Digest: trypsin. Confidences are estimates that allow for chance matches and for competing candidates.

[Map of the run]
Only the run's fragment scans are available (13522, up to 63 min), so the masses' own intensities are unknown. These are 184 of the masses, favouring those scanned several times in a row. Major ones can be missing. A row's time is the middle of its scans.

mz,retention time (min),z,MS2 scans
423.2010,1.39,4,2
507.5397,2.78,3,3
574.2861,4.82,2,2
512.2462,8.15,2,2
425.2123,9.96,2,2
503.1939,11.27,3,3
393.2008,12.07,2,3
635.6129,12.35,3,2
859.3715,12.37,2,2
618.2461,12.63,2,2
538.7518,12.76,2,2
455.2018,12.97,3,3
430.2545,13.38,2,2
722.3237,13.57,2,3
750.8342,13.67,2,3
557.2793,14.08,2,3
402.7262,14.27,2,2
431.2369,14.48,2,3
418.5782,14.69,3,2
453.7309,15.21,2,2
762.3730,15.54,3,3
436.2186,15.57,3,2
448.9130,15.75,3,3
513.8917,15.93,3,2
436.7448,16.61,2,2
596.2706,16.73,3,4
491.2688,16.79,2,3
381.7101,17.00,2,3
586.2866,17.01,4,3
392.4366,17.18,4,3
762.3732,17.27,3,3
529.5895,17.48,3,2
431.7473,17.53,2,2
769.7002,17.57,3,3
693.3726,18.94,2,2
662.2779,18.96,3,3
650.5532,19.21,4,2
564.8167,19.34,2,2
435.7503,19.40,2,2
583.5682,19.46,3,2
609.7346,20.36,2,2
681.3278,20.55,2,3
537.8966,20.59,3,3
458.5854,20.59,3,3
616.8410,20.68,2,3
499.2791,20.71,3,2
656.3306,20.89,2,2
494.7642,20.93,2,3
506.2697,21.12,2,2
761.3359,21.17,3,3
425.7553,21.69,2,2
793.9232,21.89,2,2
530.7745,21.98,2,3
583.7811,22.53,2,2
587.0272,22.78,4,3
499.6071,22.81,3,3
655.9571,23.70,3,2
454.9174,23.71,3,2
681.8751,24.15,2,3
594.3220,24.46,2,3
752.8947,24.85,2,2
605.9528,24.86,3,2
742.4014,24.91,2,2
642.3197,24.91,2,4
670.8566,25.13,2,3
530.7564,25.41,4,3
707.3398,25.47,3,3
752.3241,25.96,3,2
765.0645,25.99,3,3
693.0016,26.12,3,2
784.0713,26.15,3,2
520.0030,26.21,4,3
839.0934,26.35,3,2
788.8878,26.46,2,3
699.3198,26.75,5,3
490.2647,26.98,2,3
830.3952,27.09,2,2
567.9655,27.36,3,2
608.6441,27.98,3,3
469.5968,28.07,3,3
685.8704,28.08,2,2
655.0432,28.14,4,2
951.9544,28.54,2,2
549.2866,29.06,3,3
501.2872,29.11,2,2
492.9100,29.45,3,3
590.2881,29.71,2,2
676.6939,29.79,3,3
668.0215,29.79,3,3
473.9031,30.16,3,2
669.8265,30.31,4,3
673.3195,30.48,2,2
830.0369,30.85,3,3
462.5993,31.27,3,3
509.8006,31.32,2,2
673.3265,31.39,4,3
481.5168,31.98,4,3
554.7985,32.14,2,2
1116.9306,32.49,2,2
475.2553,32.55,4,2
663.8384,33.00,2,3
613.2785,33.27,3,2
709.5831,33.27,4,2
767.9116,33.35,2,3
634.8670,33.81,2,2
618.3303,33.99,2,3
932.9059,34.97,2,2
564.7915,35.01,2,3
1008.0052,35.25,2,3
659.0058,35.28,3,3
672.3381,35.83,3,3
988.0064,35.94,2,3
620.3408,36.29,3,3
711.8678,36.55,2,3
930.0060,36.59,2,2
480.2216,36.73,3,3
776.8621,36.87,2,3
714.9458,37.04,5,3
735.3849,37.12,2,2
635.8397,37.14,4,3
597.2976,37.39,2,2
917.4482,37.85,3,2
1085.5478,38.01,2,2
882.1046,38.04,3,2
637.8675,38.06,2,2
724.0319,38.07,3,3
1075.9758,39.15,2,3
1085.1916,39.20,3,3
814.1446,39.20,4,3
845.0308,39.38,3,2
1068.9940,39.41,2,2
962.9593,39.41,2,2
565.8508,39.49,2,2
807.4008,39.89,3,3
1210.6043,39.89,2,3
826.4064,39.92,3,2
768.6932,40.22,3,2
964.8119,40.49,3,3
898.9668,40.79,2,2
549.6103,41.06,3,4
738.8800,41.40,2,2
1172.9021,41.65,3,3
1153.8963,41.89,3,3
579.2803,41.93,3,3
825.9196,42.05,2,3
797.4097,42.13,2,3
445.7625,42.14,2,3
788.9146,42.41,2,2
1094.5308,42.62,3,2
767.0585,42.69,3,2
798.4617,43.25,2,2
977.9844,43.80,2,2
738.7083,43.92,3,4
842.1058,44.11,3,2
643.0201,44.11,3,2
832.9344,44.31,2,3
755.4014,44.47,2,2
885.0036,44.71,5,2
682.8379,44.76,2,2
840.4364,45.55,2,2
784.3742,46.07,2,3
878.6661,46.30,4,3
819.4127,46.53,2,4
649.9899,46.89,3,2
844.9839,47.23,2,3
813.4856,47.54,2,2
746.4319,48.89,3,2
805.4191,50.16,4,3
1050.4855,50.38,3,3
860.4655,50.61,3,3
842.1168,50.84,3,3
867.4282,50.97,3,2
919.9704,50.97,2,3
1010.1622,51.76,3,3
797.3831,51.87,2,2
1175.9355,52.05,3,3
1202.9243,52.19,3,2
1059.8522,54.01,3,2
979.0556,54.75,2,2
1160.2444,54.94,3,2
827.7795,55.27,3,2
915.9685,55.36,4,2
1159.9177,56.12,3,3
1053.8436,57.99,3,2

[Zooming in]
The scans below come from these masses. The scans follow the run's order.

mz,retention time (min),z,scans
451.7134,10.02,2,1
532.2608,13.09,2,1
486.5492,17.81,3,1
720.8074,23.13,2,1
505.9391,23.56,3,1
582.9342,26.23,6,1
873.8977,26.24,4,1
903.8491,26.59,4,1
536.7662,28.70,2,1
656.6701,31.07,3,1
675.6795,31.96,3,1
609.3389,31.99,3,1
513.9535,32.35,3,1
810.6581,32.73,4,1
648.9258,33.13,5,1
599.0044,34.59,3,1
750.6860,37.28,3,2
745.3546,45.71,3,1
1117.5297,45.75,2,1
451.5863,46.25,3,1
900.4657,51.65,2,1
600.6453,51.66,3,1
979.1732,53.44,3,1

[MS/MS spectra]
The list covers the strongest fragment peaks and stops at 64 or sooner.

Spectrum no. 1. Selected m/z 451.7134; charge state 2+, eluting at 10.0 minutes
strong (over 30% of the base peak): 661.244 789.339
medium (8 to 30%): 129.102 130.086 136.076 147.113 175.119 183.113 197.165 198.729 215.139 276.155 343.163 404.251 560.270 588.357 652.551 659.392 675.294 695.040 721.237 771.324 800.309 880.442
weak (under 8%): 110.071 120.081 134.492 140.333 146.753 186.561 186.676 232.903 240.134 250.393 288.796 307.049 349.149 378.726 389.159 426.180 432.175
Likeliest peptide: INDYVEK plus a sodium ion in place of a proton (+21.982 Da), site not determined, very likely
Identified fragments: y1-H2O+ at 129.102, y1-NH3+ at 130.086, imm(Y) at 136.076, y1+ at 147.113, b3+ at 343.163, y4+ at 560.270, y5+ at 675.294, y6-H2O+ at 771.324, y6+ at 789.339

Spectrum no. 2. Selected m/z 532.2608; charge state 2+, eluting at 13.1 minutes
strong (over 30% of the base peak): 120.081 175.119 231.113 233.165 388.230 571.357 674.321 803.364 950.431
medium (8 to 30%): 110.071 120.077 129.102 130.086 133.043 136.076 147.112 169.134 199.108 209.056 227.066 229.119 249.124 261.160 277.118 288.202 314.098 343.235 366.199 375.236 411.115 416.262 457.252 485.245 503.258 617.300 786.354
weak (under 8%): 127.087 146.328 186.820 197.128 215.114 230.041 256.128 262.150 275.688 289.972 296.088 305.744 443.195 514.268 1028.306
Likeliest peptide: IFEGNN[Deamidated]NVR, very likely
Identified fragments: imm(F) at 120.081, y1+ at 175.119, a2+ at 233.165, FE-CO internal at 249.124, b2+ at 261.160, FE internal at 277.118, y3+ at 388.230, y4-H2O+ at 485.245, y4+ at 503.258, y5+ at 617.300, y6+ at 674.321, y7+ at 803.364, y8+ at 950.431

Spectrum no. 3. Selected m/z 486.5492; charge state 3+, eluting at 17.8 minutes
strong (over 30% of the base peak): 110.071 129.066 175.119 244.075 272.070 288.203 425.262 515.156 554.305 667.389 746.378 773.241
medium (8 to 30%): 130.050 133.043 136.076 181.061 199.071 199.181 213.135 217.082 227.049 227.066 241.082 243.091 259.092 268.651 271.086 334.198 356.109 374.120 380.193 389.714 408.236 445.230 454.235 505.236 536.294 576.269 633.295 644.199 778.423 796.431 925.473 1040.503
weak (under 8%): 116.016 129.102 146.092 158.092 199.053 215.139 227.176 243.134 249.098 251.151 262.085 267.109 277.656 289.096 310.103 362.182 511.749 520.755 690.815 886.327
Likeliest peptide: QC[Carbamidomethyl]EDEELEHLR, near certain
Identified fragments: imm(H) at 110.071, imm(C(cam)) at 133.043, y1-NH3+ at 158.092, y1+ at 175.119, y3++ at 213.135, EL-CO internal at 215.139, EE-H2O internal at 241.082, EL internal at 243.134, EH-H2O internal at 249.098, HL internal at 251.151, EE internal at 259.092, EH internal at 267.109, y4-H2O++ at 268.651, b2-H2O+ at 271.086, b2-NH3+ at 272.070, y4++ at 277.656, y2+ at 288.203, b2+ at 289.096, y5++ at 334.198, EDE-H2O internal at 356.109, LEH-H2O internal at 362.182, EDE internal at 374.120, LEH internal at 380.193, y6-H2O++ at 389.714, y3-NH3+ at 408.236, y3+ at 425.262, y7-H2O++ at 454.235, y8-H2O++ at 511.749, b4-H2O+ at 515.156, y8++ at 520.755, y4-H2O+ at 536.294, y4+ at 554.305, y9-H2O++ at 576.269, b5-H2O+ at 644.199, y5+ at 667.389, b6-H2O+ at 773.241, y6-H2O+ at 778.423, y6+ at 796.431, b7-H2O+ at 886.327, y7+ at 925.473, y8+ at 1040.503

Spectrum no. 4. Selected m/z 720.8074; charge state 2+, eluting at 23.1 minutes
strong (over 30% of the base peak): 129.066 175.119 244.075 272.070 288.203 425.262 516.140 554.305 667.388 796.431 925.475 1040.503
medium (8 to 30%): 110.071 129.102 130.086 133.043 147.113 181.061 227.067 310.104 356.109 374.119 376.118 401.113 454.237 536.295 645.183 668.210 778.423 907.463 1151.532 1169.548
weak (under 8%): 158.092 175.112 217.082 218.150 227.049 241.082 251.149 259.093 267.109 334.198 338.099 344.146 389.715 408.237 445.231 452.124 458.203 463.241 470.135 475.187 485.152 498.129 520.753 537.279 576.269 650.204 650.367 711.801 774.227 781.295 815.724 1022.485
Compared with scan 3, the neutral mass is about 17.03 Da lighter. The peaks in common include scan 3's y3+, y4+, y5+, y5++, y6+, y7+, y8+ and y8++. Moved by the same mass: that scan's b2+ to 272.070.
Likeliest peptide: [Gln->pyro-Glu]-QC[Carbamidomethyl]EDEELEHLR, near certain
Identified fragments: imm(H) at 110.071, imm(C(cam)) at 133.043, y1-NH3+ at 158.092, y1+ at 175.119, EE-H2O internal at 241.082, a2+ at 244.075, HL internal at 251.149, EE internal at 259.093, EH internal at 267.109, b2+ at 272.070, y2+ at 288.203, y5++ at 334.198, EDE-H2O internal at 356.109, EDE internal at 374.119, y6-H2O++ at 389.715, b3+ at 401.113, y3-NH3+ at 408.237, y3+ at 425.262, y7-H2O++ at 454.237, y7++ at 463.241, b4-H2O+ at 498.129, b4+ at 516.140, y8++ at 520.753, y4-H2O+ at 536.295, y4-NH3+ at 537.279, y4+ at 554.305, y9-H2O++ at 576.269, b5+ at 645.183, y5-NH3+ at 650.367, y5+ at 667.388, parent-H2O++ at 711.801, b6+ at 774.227, y6-H2O+ at 778.423, y6+ at 796.431, y7-H2O+ at 907.463, y7+ at 925.475, y8-H2O+ at 1022.485, y8+ at 1040.503, y9-H2O+ at 1151.532, y9+ at 1169.548

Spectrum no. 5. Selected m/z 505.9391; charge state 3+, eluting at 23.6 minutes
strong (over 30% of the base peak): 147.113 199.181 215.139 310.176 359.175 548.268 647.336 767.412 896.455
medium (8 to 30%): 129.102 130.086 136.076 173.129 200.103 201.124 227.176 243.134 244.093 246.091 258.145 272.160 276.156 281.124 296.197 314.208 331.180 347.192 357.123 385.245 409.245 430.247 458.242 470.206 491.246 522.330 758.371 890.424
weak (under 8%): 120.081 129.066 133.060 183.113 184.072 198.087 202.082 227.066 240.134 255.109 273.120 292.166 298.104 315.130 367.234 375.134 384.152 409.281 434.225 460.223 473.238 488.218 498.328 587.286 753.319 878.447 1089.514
Likeliest peptide: ILSLAQDQVGGSAEK, near certain
Identified fragments: y1-H2O+ at 129.102, y1-NH3+ at 130.086, y1+ at 147.113, GGS-H2O internal at 184.072, a2+ at 199.181, GGS internal at 202.082, b2+ at 227.176, y2-H2O+ at 258.145, SLA internal at 272.160, GGSA internal at 273.120, y2+ at 276.156, b3-H2O+ at 296.197, b3+ at 314.208, AQD internal at 315.130, y3+ at 347.192, LSLA internal at 385.245, b4-H2O+ at 409.281, y4+ at 434.225, y5-H2O+ at 473.238, y5+ at 491.246, b5+ at 498.328, y6+ at 548.268, y7+ at 647.336, y8-NH3+ at 758.371, y9+ at 890.424, y11+ at 1089.514
Further peaks fit a co-eluting peptide: IEGGMLVYK (2+, m/z 505.27): b2+ at 243.134, y2+ at 310.176, y3+ at 409.245, b5+ at 488.218, y4+ at 522.330, y7+ at 767.412, y8+ at 896.455

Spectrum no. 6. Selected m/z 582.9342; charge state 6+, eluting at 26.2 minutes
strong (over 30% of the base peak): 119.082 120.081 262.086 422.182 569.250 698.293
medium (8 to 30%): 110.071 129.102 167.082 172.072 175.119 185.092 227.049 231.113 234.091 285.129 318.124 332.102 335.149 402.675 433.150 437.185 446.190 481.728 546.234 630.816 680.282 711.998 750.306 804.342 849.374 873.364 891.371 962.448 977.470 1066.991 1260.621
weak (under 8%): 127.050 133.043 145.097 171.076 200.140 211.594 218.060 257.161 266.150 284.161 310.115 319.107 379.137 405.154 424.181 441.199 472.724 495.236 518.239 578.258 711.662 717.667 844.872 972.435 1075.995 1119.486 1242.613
Likeliest peptide: TC[Carbamidomethyl]GNIPDLDHGDVKPSVPPYHHGDSVEFSC[Carbamidomethyl]R, very likely
Identified fragments: imm(H) at 110.071, imm(F) at 120.081, imm(C(cam)) at 133.043, PS-H2O internal at 167.082, GN internal at 172.072, y1+ at 175.119, PS internal at 185.092, y3++ at 211.594, C[Carbamidomethyl]G internal at 218.060, a2+ at 234.091, b2+ at 262.086, PSV-H2O internal at 266.150, PSV internal at 284.161, y4++ at 285.129, DHG internal at 310.115, y2-NH3+ at 318.124, b3+ at 319.107, C[Carbamidomethyl]GN internal at 332.102, y2+ at 335.149, y3-NH3+ at 405.154, y3+ at 422.182, b4+ at 433.150, PDLD internal at 441.199, PPYH internal at 495.236, a5+ at 518.239, b5+ at 546.234, y4+ at 569.250, PDLDH internal at 578.258, y5-H2O+ at 680.282, y5+ at 698.293

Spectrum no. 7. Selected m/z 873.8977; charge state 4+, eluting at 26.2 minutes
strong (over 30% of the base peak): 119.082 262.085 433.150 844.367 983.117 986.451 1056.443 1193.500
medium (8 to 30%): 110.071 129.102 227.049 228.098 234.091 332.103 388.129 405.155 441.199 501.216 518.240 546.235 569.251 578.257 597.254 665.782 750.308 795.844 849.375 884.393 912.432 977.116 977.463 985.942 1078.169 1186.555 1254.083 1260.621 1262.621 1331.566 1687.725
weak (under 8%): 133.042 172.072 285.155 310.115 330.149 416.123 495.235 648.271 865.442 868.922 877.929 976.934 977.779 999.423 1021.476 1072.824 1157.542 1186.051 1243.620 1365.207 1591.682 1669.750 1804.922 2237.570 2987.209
Same neutral mass as scan 6, in a different charge state and at about the same time. Recurring here: that scan's b2+, b4+, b5+ and y4+.
Likeliest peptide: TC[Carbamidomethyl]GNIPDLDHGDVKPSVPPYHHGDSVEFSC[Carbamidomethyl]R, near certain
Identified fragments: imm(H) at 110.071, imm(C(cam)) at 133.042, GN internal at 172.072, a2+ at 234.091, b2+ at 262.085, GNI internal at 285.155, DHG internal at 310.115, C[Carbamidomethyl]GN internal at 332.103, y3-NH3+ at 405.155, b4-NH3+ at 416.123, b4+ at 433.150, PDLD internal at 441.199, PPYH internal at 495.235, a5+ at 518.240, b5+ at 546.235, y4+ at 569.251, PDLDH internal at 578.257, y10++ at 597.254, b12++ at 648.271, y11++ at 665.782, y13++ at 795.844, y14++ at 844.367, y7+ at 884.393, y24+++ at 912.432, y17-H2O++ at 976.934, y26+++ at 983.117, y17++ at 985.942, y17++ 13C at 986.451, y8+ at 999.423, y9+ at 1056.443, y10+ at 1193.500, y22++ at 1254.083, y14+ at 1687.725

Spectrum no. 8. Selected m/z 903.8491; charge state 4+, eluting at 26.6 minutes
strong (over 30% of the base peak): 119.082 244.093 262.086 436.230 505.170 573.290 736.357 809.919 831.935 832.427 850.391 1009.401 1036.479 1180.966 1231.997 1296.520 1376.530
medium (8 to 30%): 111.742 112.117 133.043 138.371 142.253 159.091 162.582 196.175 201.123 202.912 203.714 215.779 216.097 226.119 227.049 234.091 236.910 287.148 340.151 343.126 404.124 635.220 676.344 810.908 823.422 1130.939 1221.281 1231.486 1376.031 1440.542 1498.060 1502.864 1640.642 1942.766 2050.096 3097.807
Likeliest peptide: TC[Carbamidomethyl]QDIN[Deamidated]EC[Carbamidomethyl]ETTNEC[Carbamidomethyl]REDEMC[Carbamidomethyl]WNYHGGFR, long shot; alternatively TC[Carbamidomethyl]QDINEC[Carbamidomethyl]ETTNEC[Carbamidomethyl]REDEMC[Carbamidomethyl]WNYHGGFR via the M+1 peak, long shot; alternatively TC[Carbamidomethyl]QDINEC[Carbamidomethyl]ETTN[Deamidated]EC[Carbamidomethyl]REDEMC[Carbamidomethyl]WNYHGGFR, long shot
Identified fragments, assuming the first: imm(C(cam)) at 133.043, imm(W) at 159.091, a2+ at 234.091, b2+ at 262.086, y5++ at 287.148, C[Carbamidomethyl]QD internal at 404.124, y4+ at 436.230, b4+ at 505.170, y5+ at 573.290, y6+ at 736.357, y7+ at 850.391, y8+ at 1036.479, y18++ at 1180.966, y19++ at 1231.486, y19++ 13C at 1231.997, y21++ at 1376.031, y21++ 13C at 1376.530, y22++ at 1440.542, y23++ at 1498.060

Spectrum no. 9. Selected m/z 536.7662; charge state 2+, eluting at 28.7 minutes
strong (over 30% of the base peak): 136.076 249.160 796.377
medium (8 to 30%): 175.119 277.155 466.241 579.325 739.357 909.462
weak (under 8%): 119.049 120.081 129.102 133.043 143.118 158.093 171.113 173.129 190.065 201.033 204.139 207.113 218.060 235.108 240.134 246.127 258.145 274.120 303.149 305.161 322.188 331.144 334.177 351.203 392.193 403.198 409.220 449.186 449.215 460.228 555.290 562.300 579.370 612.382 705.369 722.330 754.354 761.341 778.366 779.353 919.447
Likeliest peptide: YLGC[Carbamidomethyl]LGSFR, near certain
Identified fragments: imm(F) at 120.081, imm(C(cam)) at 133.043, imm(Y) at 136.076, LG-CO internal at 143.118, y1-NH3+ at 158.093, LG internal at 171.113, y1+ at 175.119, GC[Carbamidomethyl]-CO internal at 190.065, SF-CO internal at 207.113, GC[Carbamidomethyl] internal at 218.060, SF internal at 235.108, LGS-H2O internal at 240.134, C[Carbamidomethyl]L-CO internal at 246.127, a2+ at 249.160, LGS internal at 258.145, C[Carbamidomethyl]L internal at 274.120, b2+ at 277.155, y2-NH3+ at 305.161, y2+ at 322.188, LGC[Carbamidomethyl] internal at 331.144, b3+ at 334.177, y3-NH3+ at 392.193, y3+ at 409.220, y4-NH3+ at 449.215, y4+ at 466.241, y5-NH3+ at 562.300, y5+ at 579.325, y6-NH3+ at 722.330, y6+ at 739.357, y7-H2O+ at 778.366, y7-NH3+ at 779.353, y7+ at 796.377, y8+ at 909.462

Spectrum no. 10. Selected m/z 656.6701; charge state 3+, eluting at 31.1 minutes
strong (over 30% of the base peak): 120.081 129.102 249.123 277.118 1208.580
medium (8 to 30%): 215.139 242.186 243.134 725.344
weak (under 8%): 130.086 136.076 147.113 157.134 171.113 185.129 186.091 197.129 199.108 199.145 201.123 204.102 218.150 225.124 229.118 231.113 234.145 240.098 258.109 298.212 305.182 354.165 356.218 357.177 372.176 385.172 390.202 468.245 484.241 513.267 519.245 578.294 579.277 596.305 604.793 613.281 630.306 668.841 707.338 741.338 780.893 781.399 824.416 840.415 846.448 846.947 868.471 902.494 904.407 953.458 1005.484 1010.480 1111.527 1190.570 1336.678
Likeliest peptide: FELELKPTGEVEQYSAK, near certain
Identified fragments: imm(F) at 120.081, y1-H2O+ at 129.102, y1-NH3+ at 130.086, imm(Y) at 136.076, y1+ at 147.113, PT-CO internal at 171.113, PT internal at 199.108, y2-NH3+ at 201.123, EL-CO internal at 215.139, y2+ at 218.150, EL-H2O internal at 225.124, EV internal at 229.118, EQ-H2O internal at 240.098, LK internal at 242.186, EL internal at 243.134, a2+ at 249.123, EQ internal at 258.109, b2+ at 277.118, y3+ at 305.182, ELE-H2O internal at 354.165, LEL internal at 356.218, VEQ internal at 357.177, ELE internal at 372.176, PTGE internal at 385.172, b3+ at 390.202, y4+ at 468.245, PTGEV internal at 484.241, b4+ at 519.245, y5-H2O+ at 578.294, y5-NH3+ at 579.277, y5+ at 596.305, y11++ at 604.793, PTGEVE internal at 613.281, y12++ at 668.841, y6-H2O+ at 707.338, y6+ at 725.344, y14-H2O++ at 780.893, y14-NH3++ at 781.399, y7+ at 824.416, y15++ at 846.448, y15++ 13C at 846.947, y8+ at 953.458, y9+ at 1010.480, y10+ at 1111.527, y11-H2O+ at 1190.570, y11+ at 1208.580, y12+ at 1336.678

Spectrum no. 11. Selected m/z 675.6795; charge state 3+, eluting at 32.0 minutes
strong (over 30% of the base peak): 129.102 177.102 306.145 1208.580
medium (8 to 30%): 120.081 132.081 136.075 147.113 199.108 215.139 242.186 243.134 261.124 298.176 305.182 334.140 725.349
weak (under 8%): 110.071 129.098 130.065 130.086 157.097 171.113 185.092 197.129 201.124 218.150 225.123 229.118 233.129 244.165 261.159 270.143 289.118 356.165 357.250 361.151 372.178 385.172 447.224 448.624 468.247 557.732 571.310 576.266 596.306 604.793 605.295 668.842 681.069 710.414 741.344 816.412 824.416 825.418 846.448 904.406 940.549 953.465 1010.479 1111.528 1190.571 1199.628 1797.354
Compared with scan 10, this peptide measures about 57.03 Da heavier. Recurring here: scan 10's y7+, y8+, y9+, y10+, y11+, y11++, y12++ and y15++. Shifted by that mass: that scan's b2+ to 334.140, b3+ to 447.224, b4+ to 576.266.
Likeliest peptide: [Carbamidomethyl]-FELELKPTGEVEQYSAK, likely; alternatively FE[Carbamidomethyl]LELKPTGEVEQYSAK, long shot
Localization is not certain.
Identified fragments, assuming the first: imm(F) at 120.081, y1-H2O+ at 129.102, y1-NH3+ at 130.086, imm(Y) at 136.075, y1+ at 147.113, PT-CO internal at 171.113, a1+ at 177.102, PT internal at 199.108, y2-NH3+ at 201.124, EL-CO internal at 215.139, y2+ at 218.150, EL-H2O internal at 225.123, EV internal at 229.118, LK internal at 242.186, EL internal at 243.134, y3+ at 305.182, a2+ at 306.145, b2+ at 334.140, ELE internal at 372.178, PTGE internal at 385.172, b3+ at 447.224, y4+ at 468.247, b4+ at 576.266, y5+ at 596.306, y11++ at 604.793, y11++ 13C at 605.295, y12++ at 668.842, y6+ at 725.349, y7+ at 824.416, y7+ 13C at 825.418, y15++ at 846.448, y8+ at 953.465, y9+ at 1010.479, y10+ at 1111.528, y11-H2O+ at 1190.571, y11+ at 1208.580

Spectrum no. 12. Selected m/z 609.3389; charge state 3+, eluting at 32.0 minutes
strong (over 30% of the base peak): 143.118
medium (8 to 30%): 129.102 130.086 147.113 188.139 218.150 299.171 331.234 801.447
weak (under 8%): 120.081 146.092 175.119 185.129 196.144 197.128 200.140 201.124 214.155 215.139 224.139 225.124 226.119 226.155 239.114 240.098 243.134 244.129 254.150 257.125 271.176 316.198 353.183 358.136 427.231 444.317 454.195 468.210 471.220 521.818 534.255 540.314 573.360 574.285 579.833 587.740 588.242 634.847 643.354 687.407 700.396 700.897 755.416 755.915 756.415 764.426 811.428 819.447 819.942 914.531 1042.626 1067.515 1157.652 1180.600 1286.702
Likeliest peptide: [Carbamidomethyl]-LQQLEDKLNNELLAK, likely
Identified fragments: y1-H2O+ at 129.102, y1-NH3+ at 130.086, a1+ at 143.118, y1+ at 147.113, LA internal at 185.129, y2-H2O+ at 200.140, y2-NH3+ at 201.124, LE-CO internal at 215.139, y2+ at 218.150, LE-H2O internal at 225.124, LE internal at 243.134, DK internal at 244.129, QQ internal at 257.125, a2+ at 271.176, b2+ at 299.171, y3+ at 331.234, NNE internal at 358.136, b3+ at 427.231, y4+ at 444.317, LNNE internal at 471.220, y9++ at 521.818, b4+ at 540.314, y5+ at 573.360, y11-H2O++ at 634.847, y6+ at 687.407, y12++ at 700.396, y12++ 13C at 700.897, y13-H2O++ at 755.416, y13-NH3++ at 755.915, y13-NH3++ 13C at 756.415, y13++ at 764.426, y7+ at 801.447, y14-H2O++ at 819.447, y14-NH3++ at 819.942, y8+ at 914.531, y9+ at 1042.626, y10+ at 1157.652, y11+ at 1286.702

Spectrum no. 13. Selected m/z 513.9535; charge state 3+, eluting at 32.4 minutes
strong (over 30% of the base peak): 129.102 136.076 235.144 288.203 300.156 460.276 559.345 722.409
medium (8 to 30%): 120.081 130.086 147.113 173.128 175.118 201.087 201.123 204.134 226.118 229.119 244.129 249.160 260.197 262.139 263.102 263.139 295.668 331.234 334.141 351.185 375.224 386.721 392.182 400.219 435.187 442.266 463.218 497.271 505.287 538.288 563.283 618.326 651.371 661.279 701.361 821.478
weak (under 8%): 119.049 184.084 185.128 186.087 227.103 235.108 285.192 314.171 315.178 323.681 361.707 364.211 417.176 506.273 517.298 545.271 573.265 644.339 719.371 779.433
Likeliest peptide: [Carbamidomethyl]-VKDFATVYVEAIK, toss-up; alternatively VK[Carbamidomethyl]DFATVYVEAIK, long shot
Localization is not certain.
Identified fragments, assuming the first: imm(F) at 120.081, a1+ at 129.102, y1-NH3+ at 130.086, imm(Y) at 136.076, y1+ at 147.113, TV-CO internal at 173.128, AI internal at 185.128, EA internal at 201.087, TV internal at 201.123, VE internal at 229.119, DF-CO internal at 235.108, VY-CO internal at 235.144, KD internal at 244.129, y2+ at 260.197, DF internal at 263.102, VY internal at 263.139, b2+ at 285.192, VEA internal at 300.156, EAI internal at 314.171, y3+ at 331.234, DFA internal at 334.141, b6-H2O++ at 351.185, y6++ at 361.707, YVE internal at 392.182, b3+ at 400.219, DFAT internal at 435.187, y4-H2O+ at 442.266, y4+ at 460.276, YVEA internal at 463.218, y5+ at 559.345, b5+ at 618.326, b6-H2O+ at 701.361, b6+ at 719.371, y6+ at 722.409, y7+ at 821.478

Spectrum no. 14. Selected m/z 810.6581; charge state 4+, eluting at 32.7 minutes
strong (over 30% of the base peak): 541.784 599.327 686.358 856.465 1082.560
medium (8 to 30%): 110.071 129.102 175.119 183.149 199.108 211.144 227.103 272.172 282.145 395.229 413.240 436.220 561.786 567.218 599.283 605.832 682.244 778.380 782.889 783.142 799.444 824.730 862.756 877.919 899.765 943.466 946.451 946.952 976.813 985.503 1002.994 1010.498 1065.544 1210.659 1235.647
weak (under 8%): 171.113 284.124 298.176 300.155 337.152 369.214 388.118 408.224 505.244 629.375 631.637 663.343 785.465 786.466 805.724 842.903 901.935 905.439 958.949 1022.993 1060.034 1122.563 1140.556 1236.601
Likeliest peptide: LPTTLELGHC[Carbamidomethyl]IIHAENDDKPEGLSPNVNR, near certain
Identified fragments: imm(H) at 110.071, LG internal at 171.113, y1+ at 175.119, a2+ at 183.149, PT internal at 199.108, b2+ at 211.144, PE internal at 227.103, PTT-H2O internal at 282.145, PEG internal at 284.124, LSP internal at 298.176, PTT internal at 300.155, b4-H2O+ at 395.229, b4+ at 413.240, y10++ at 541.784, b10++ at 561.786, y5+ at 599.327, y11++ at 605.832, y12++ at 663.343, y6+ at 686.358, y7+ at 799.444, y21+++ at 805.724, y22+++ at 824.730, y8+ at 856.465, y16++ at 877.919, y24+++ at 905.439, y17++ at 946.451, y17++ 13C at 946.952, y26+++ at 976.813, y9+ at 985.503, y18++ at 1002.994, y27+++ at 1010.498, y10-NH3+ at 1065.544, y10+ at 1082.560, b10+ at 1122.563, y11+ at 1210.659, b11+ at 1235.647, y22++ at 1236.601

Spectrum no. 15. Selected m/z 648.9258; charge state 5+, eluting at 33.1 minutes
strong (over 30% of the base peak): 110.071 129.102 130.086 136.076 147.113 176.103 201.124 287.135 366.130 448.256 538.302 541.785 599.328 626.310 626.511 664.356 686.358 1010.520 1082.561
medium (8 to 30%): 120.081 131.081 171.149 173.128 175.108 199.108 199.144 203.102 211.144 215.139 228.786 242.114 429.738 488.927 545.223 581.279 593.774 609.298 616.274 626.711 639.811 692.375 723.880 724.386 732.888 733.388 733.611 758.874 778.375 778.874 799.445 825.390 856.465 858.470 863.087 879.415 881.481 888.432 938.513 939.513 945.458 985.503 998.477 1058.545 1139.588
Against scan 14, the neutral mass is about 0.99 Da heavier. The peaks in common include that scan's b2+, y5+, y6+, y7+, y8+, y9+, y10+ and y10++.
Likeliest peptide: LPTTLELGHC[Carbamidomethyl]IIHAEN[Deamidated]DDKPEGLSPNVNR, likely
Identified fragments: imm(H) at 110.071, b2+ at 211.144, y10++ at 541.785, y5+ at 599.328, y28^5 at 626.310, y28^5 13C at 626.511, y28^5 13C2 at 626.711, y6+ at 686.358, y14++ at 778.375, y14++ 13C at 778.874, y7+ at 799.445, y8+ at 856.465, y9+ at 985.503, y10+ at 1082.561

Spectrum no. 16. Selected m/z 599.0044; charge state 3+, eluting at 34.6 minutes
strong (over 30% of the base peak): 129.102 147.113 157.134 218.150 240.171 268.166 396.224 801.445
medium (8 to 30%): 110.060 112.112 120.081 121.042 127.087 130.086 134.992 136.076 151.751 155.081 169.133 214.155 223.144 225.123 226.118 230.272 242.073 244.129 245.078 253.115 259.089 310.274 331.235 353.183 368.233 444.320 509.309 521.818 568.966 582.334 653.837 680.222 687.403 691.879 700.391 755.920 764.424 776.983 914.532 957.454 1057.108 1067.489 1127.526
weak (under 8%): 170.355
Likeliest peptide: [Delta:H(2)C(2)]-LQQLEDKLNNELLAK, very likely
Identified fragments: a1+ at 112.112, y1-H2O+ at 129.102, y1-NH3+ at 130.086, y1+ at 147.113, y2+ at 218.150, a2+ at 240.171, DK internal at 244.129, ED internal at 245.078, b2+ at 268.166, y3+ at 331.235, a3+ at 368.233, b3+ at 396.224, y4+ at 444.320, b4+ at 509.309, y9++ at 521.818, y6+ at 687.403, y12-NH3++ at 691.879, y12++ at 700.391, y13++ at 764.424, y7+ at 801.445, y8+ at 914.532

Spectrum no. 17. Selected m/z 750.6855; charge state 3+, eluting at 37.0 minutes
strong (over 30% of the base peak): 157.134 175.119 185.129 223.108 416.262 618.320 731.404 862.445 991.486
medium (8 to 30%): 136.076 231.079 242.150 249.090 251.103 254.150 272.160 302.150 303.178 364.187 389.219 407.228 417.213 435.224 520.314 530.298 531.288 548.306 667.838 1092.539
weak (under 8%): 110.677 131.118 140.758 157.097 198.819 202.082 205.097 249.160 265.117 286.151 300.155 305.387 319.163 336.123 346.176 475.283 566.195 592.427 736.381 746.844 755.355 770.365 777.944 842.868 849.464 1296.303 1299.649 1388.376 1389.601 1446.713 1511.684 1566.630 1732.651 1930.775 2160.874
Likeliest peptide: ALSYLQSTM[Oxidation]M[Oxidation]TEMLSDLQR, near certain
Identified fragments: imm(Y) at 136.076, a2+ at 157.134, y1+ at 175.119, b2+ at 185.129, SY-CO internal at 223.108, TM[Oxidation]-H2O internal at 231.079, LQ internal at 242.150, TM[Oxidation] internal at 249.090, SY internal at 251.103, b3-H2O+ at 254.150, b3+ at 272.160, y2-NH3+ at 286.151, y2+ at 303.178, STM[Oxidation] internal at 336.123, LSY-H2O internal at 346.176, LSY internal at 364.187, a4+ at 407.228, y3+ at 416.262, b4-H2O+ at 417.213, b4+ at 435.224, a5+ at 520.314, b5-H2O+ at 530.298, y4+ at 531.288, b5+ at 548.306, y5+ at 618.320, y6+ at 731.404, y14-H2O++ at 842.868, y7+ at 862.445, y8+ at 991.486, y9+ at 1092.539

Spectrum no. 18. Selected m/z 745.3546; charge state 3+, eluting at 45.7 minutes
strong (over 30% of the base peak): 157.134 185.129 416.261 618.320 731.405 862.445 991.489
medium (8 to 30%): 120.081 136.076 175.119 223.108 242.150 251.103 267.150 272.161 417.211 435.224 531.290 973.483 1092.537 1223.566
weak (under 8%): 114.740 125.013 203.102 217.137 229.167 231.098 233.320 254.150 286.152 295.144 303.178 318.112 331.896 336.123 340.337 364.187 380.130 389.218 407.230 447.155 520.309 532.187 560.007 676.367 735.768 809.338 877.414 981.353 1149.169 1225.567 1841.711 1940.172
Relative to scan 17, the neutral mass is about 15.99 Da lighter. Recurring here: scan 17's y2+, y3+, y4+, y5+, y6+, y7+, y8+ and y9+.
Likeliest peptide: ALSYLQSTM[Oxidation]MTEMLSDLQR, very likely
Identified fragments: imm(Y) at 136.076, a2+ at 157.134, y1+ at 175.119, b2+ at 185.129, TE-CO internal at 203.102, SY-CO internal at 223.108, TE internal at 231.098, LQ internal at 242.150, SY internal at 251.103, b3-H2O+ at 254.150, b3+ at 272.161, y2-NH3+ at 286.152, y2+ at 303.178, STM[Oxidation]-H2O internal at 318.112, STM[Oxidation] internal at 336.123, LSY internal at 364.187, TM[Oxidation]M internal at 380.130, a4+ at 407.230, y3+ at 416.261, b4-H2O+ at 417.211, b4+ at 435.224, y4+ at 531.290, y5+ at 618.320, b6+ at 676.367, y6+ at 731.405, y7+ at 862.445, y8-H2O+ at 973.483, y8+ at 991.489, y9+ at 1092.537, y10+ at 1223.566, b11-H2O+ at 1225.567

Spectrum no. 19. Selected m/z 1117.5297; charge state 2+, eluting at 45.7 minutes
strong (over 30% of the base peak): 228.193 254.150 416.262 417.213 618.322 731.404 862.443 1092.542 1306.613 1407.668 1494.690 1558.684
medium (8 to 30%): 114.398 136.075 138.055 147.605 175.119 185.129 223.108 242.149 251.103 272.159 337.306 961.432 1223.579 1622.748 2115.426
The same neutral mass as scan 18, in a different charge state and at about the same time. Recurring here: that scan's b3+, y1+, y3+, y5+, y6+, y7+, y9+ and y10+.
Likeliest peptide: ALSYLQSTM[Oxidation]MTEMLSDLQR, very likely
Identified fragments: imm(Y) at 136.075, y1+ at 175.119, b2+ at 185.129, SY-CO internal at 223.108, LQ internal at 242.149, SY internal at 251.103, b3-H2O+ at 254.150, b3+ at 272.159, y3+ at 416.262, b4-H2O+ at 417.213, y5+ at 618.322, y6+ at 731.404, y7+ at 862.443, y9+ at 1092.542, y10+ at 1223.579, y11-CH4SO+ at 1306.613, y12-CH4SO+ at 1407.668, y13-CH4SO+ at 1494.690, y13+ at 1558.684, y14-CH4SO+ at 1622.748

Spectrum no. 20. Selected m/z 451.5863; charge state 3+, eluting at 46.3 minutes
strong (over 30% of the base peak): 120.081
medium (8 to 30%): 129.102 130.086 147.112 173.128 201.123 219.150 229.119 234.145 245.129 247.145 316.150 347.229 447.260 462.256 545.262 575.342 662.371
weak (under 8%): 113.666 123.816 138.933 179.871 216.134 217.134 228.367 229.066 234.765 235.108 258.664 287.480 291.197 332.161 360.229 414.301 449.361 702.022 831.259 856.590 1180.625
Likeliest peptide: FVLSPFSLDLSK, near certain
Identified fragments: imm(F) at 120.081, y1-H2O+ at 129.102, y1-NH3+ at 130.086, y1+ at 147.112, LS-CO internal at 173.128, LS internal at 201.123, y2-H2O+ at 216.134, PF-CO internal at 217.134, a2+ at 219.150, LD internal at 229.119, y2+ at 234.145, FS internal at 235.108, PF internal at 245.129, b2+ at 247.145, SLD internal at 316.150, SPF internal at 332.161, y3+ at 347.229, b3+ at 360.229, b4+ at 447.260, y4+ at 462.256, y5+ at 575.342, y6+ at 662.371

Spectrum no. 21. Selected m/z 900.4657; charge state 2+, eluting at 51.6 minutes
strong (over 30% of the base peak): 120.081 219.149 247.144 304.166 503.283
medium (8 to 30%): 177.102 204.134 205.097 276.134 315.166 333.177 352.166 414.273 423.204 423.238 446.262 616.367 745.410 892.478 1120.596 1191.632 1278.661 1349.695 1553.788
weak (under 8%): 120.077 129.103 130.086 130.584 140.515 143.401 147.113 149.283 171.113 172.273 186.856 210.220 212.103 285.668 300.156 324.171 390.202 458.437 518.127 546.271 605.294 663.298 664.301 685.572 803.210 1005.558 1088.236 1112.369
Likeliest peptide: VFGFASADLFEIGLEGK, near certain
Identified fragments: imm(F) at 120.081, y1-H2O+ at 129.103, y1-NH3+ at 130.086, y1+ at 147.113, IG internal at 171.113, FG-CO internal at 177.102, y2+ at 204.134, FG internal at 205.097, a2+ at 219.149, b2+ at 247.144, GFA internal at 276.134, ADL internal at 300.156, b3+ at 304.166, y3-H2O+ at 315.166, y3+ at 333.177, FGF internal at 352.166, LFE internal at 390.202, FGFA internal at 423.204, y4+ at 446.262, y5+ at 503.283, y6+ at 616.367, y7+ at 745.410, y8+ at 892.478, y9+ at 1005.558, y10+ at 1120.596, y11+ at 1191.632, y12+ at 1278.661, y13+ at 1349.695, y15+ at 1553.788

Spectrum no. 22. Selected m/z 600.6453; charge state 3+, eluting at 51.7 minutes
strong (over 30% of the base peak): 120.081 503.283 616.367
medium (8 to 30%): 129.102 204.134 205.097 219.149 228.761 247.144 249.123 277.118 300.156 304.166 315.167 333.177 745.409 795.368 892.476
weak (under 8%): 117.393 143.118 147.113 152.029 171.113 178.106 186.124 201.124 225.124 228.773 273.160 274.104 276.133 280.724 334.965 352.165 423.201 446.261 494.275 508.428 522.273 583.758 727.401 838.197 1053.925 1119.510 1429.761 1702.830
Same neutral mass as scan 21, at another charge and at about the same time. The peaks in common include that scan's y1+, y2+, y3+, y4+, y5+, y6+, y7+ and y8+.
Likeliest peptide: VFGFASADLFEIGLEGK, near certain
Identified fragments: imm(F) at 120.081, y1-H2O+ at 129.102, IG-CO internal at 143.118, y1+ at 147.113, IG internal at 171.113, y2-H2O+ at 186.124, y2+ at 204.134, FG internal at 205.097, a2+ at 219.149, b2+ at 247.144, FE-CO internal at 249.123, SAD internal at 274.104, GFA internal at 276.133, FE internal at 277.118, ADL internal at 300.156, b3+ at 304.166, y3-H2O+ at 315.167, y3+ at 333.177, FGF internal at 352.165, FGFA internal at 423.201, y4+ at 446.261, y9-H2O++ at 494.275, y5+ at 503.283, b5+ at 522.273, y6+ at 616.367, y7-H2O+ at 727.401, y7+ at 745.409, b8+ at 795.368, y8+ at 892.476

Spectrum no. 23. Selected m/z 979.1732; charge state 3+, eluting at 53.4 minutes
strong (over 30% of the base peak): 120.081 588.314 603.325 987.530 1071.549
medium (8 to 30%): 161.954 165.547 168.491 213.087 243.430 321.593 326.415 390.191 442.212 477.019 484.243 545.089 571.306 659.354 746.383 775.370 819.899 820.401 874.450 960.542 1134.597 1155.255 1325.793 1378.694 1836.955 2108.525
Likeliest peptide: REVFAPSSIFQDNFLIPDISAPGTWK, very likely
Identified fragments: imm(F) at 120.081, PD internal at 213.087, PGTW internal at 442.212, PDISA internal at 484.243, y5+ at 588.314, b5+ at 603.325, y6+ at 659.354, y7+ at 746.383, b14++ at 819.899, b14++ 13C at 820.401, b8+ at 874.450, b9+ at 987.530, y10+ at 1071.549, b10+ at 1134.597

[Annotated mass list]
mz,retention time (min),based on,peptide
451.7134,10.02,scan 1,INDYVEK with a sodium ion in place of a proton (+21.982 Da); the site is not settled
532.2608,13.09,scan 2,IFEGNN[Deamidated]NVR
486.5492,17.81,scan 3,QC[Carbamidomethyl]EDEELEHLR
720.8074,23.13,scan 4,[Gln->pyro-Glu]-QC[Carbamidomethyl]EDEELEHLR
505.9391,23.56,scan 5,ILSLAQDQVGGSAEK
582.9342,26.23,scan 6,TC[Carbamidomethyl]GNIPDLDHGDVKPSVPPYHHGDSVEFSC[Carbamidomethyl]R
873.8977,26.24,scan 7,TC[Carbamidomethyl]GNIPDLDHGDVKPSVPPYHHGDSVEFSC[Carbamidomethyl]R
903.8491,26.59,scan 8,TC[Carbamidomethyl]QDIN[Deamidated]EC[Carbamidomethyl]ETTNEC[Carbamidomethyl]REDEMC[Carbamidomethyl]WNYHGGFR (only a guess)
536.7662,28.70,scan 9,YLGC[Carbamidomethyl]LGSFR
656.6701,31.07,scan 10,FELELKPTGEVEQYSAK
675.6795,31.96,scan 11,[Carbamidomethyl]-FELELKPTGEVEQYSAK (uncertain)
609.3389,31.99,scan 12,[Carbamidomethyl]-LQQLEDKLNNELLAK (uncertain)
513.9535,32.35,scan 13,[Carbamidomethyl]-VKDFATVYVEAIK (only a guess)
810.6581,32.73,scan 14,LPTTLELGHC[Carbamidomethyl]IIHAENDDKPEGLSPNVNR
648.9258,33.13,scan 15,LPTTLELGHC[Carbamidomethyl]IIHAEN[Deamidated]DDKPEGLSPNVNR (uncertain)
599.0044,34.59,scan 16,[Delta:H(2)C(2)]-LQQLEDKLNNELLAK
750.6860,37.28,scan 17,ALSYLQSTM[Oxidation]M[Oxidation]TEMLSDLQR
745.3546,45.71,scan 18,ALSYLQSTM[Oxidation]MTEMLSDLQR
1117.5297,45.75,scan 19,ALSYLQSTM[Oxidation]MTEMLSDLQR
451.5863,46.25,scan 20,FVLSPFSLDLSK
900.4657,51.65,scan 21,VFGFASADLFEIGLEGK
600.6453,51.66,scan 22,VFGFASADLFEIGLEGK
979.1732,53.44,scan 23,REVFAPSSIFQDNFLIPDISAPGTWK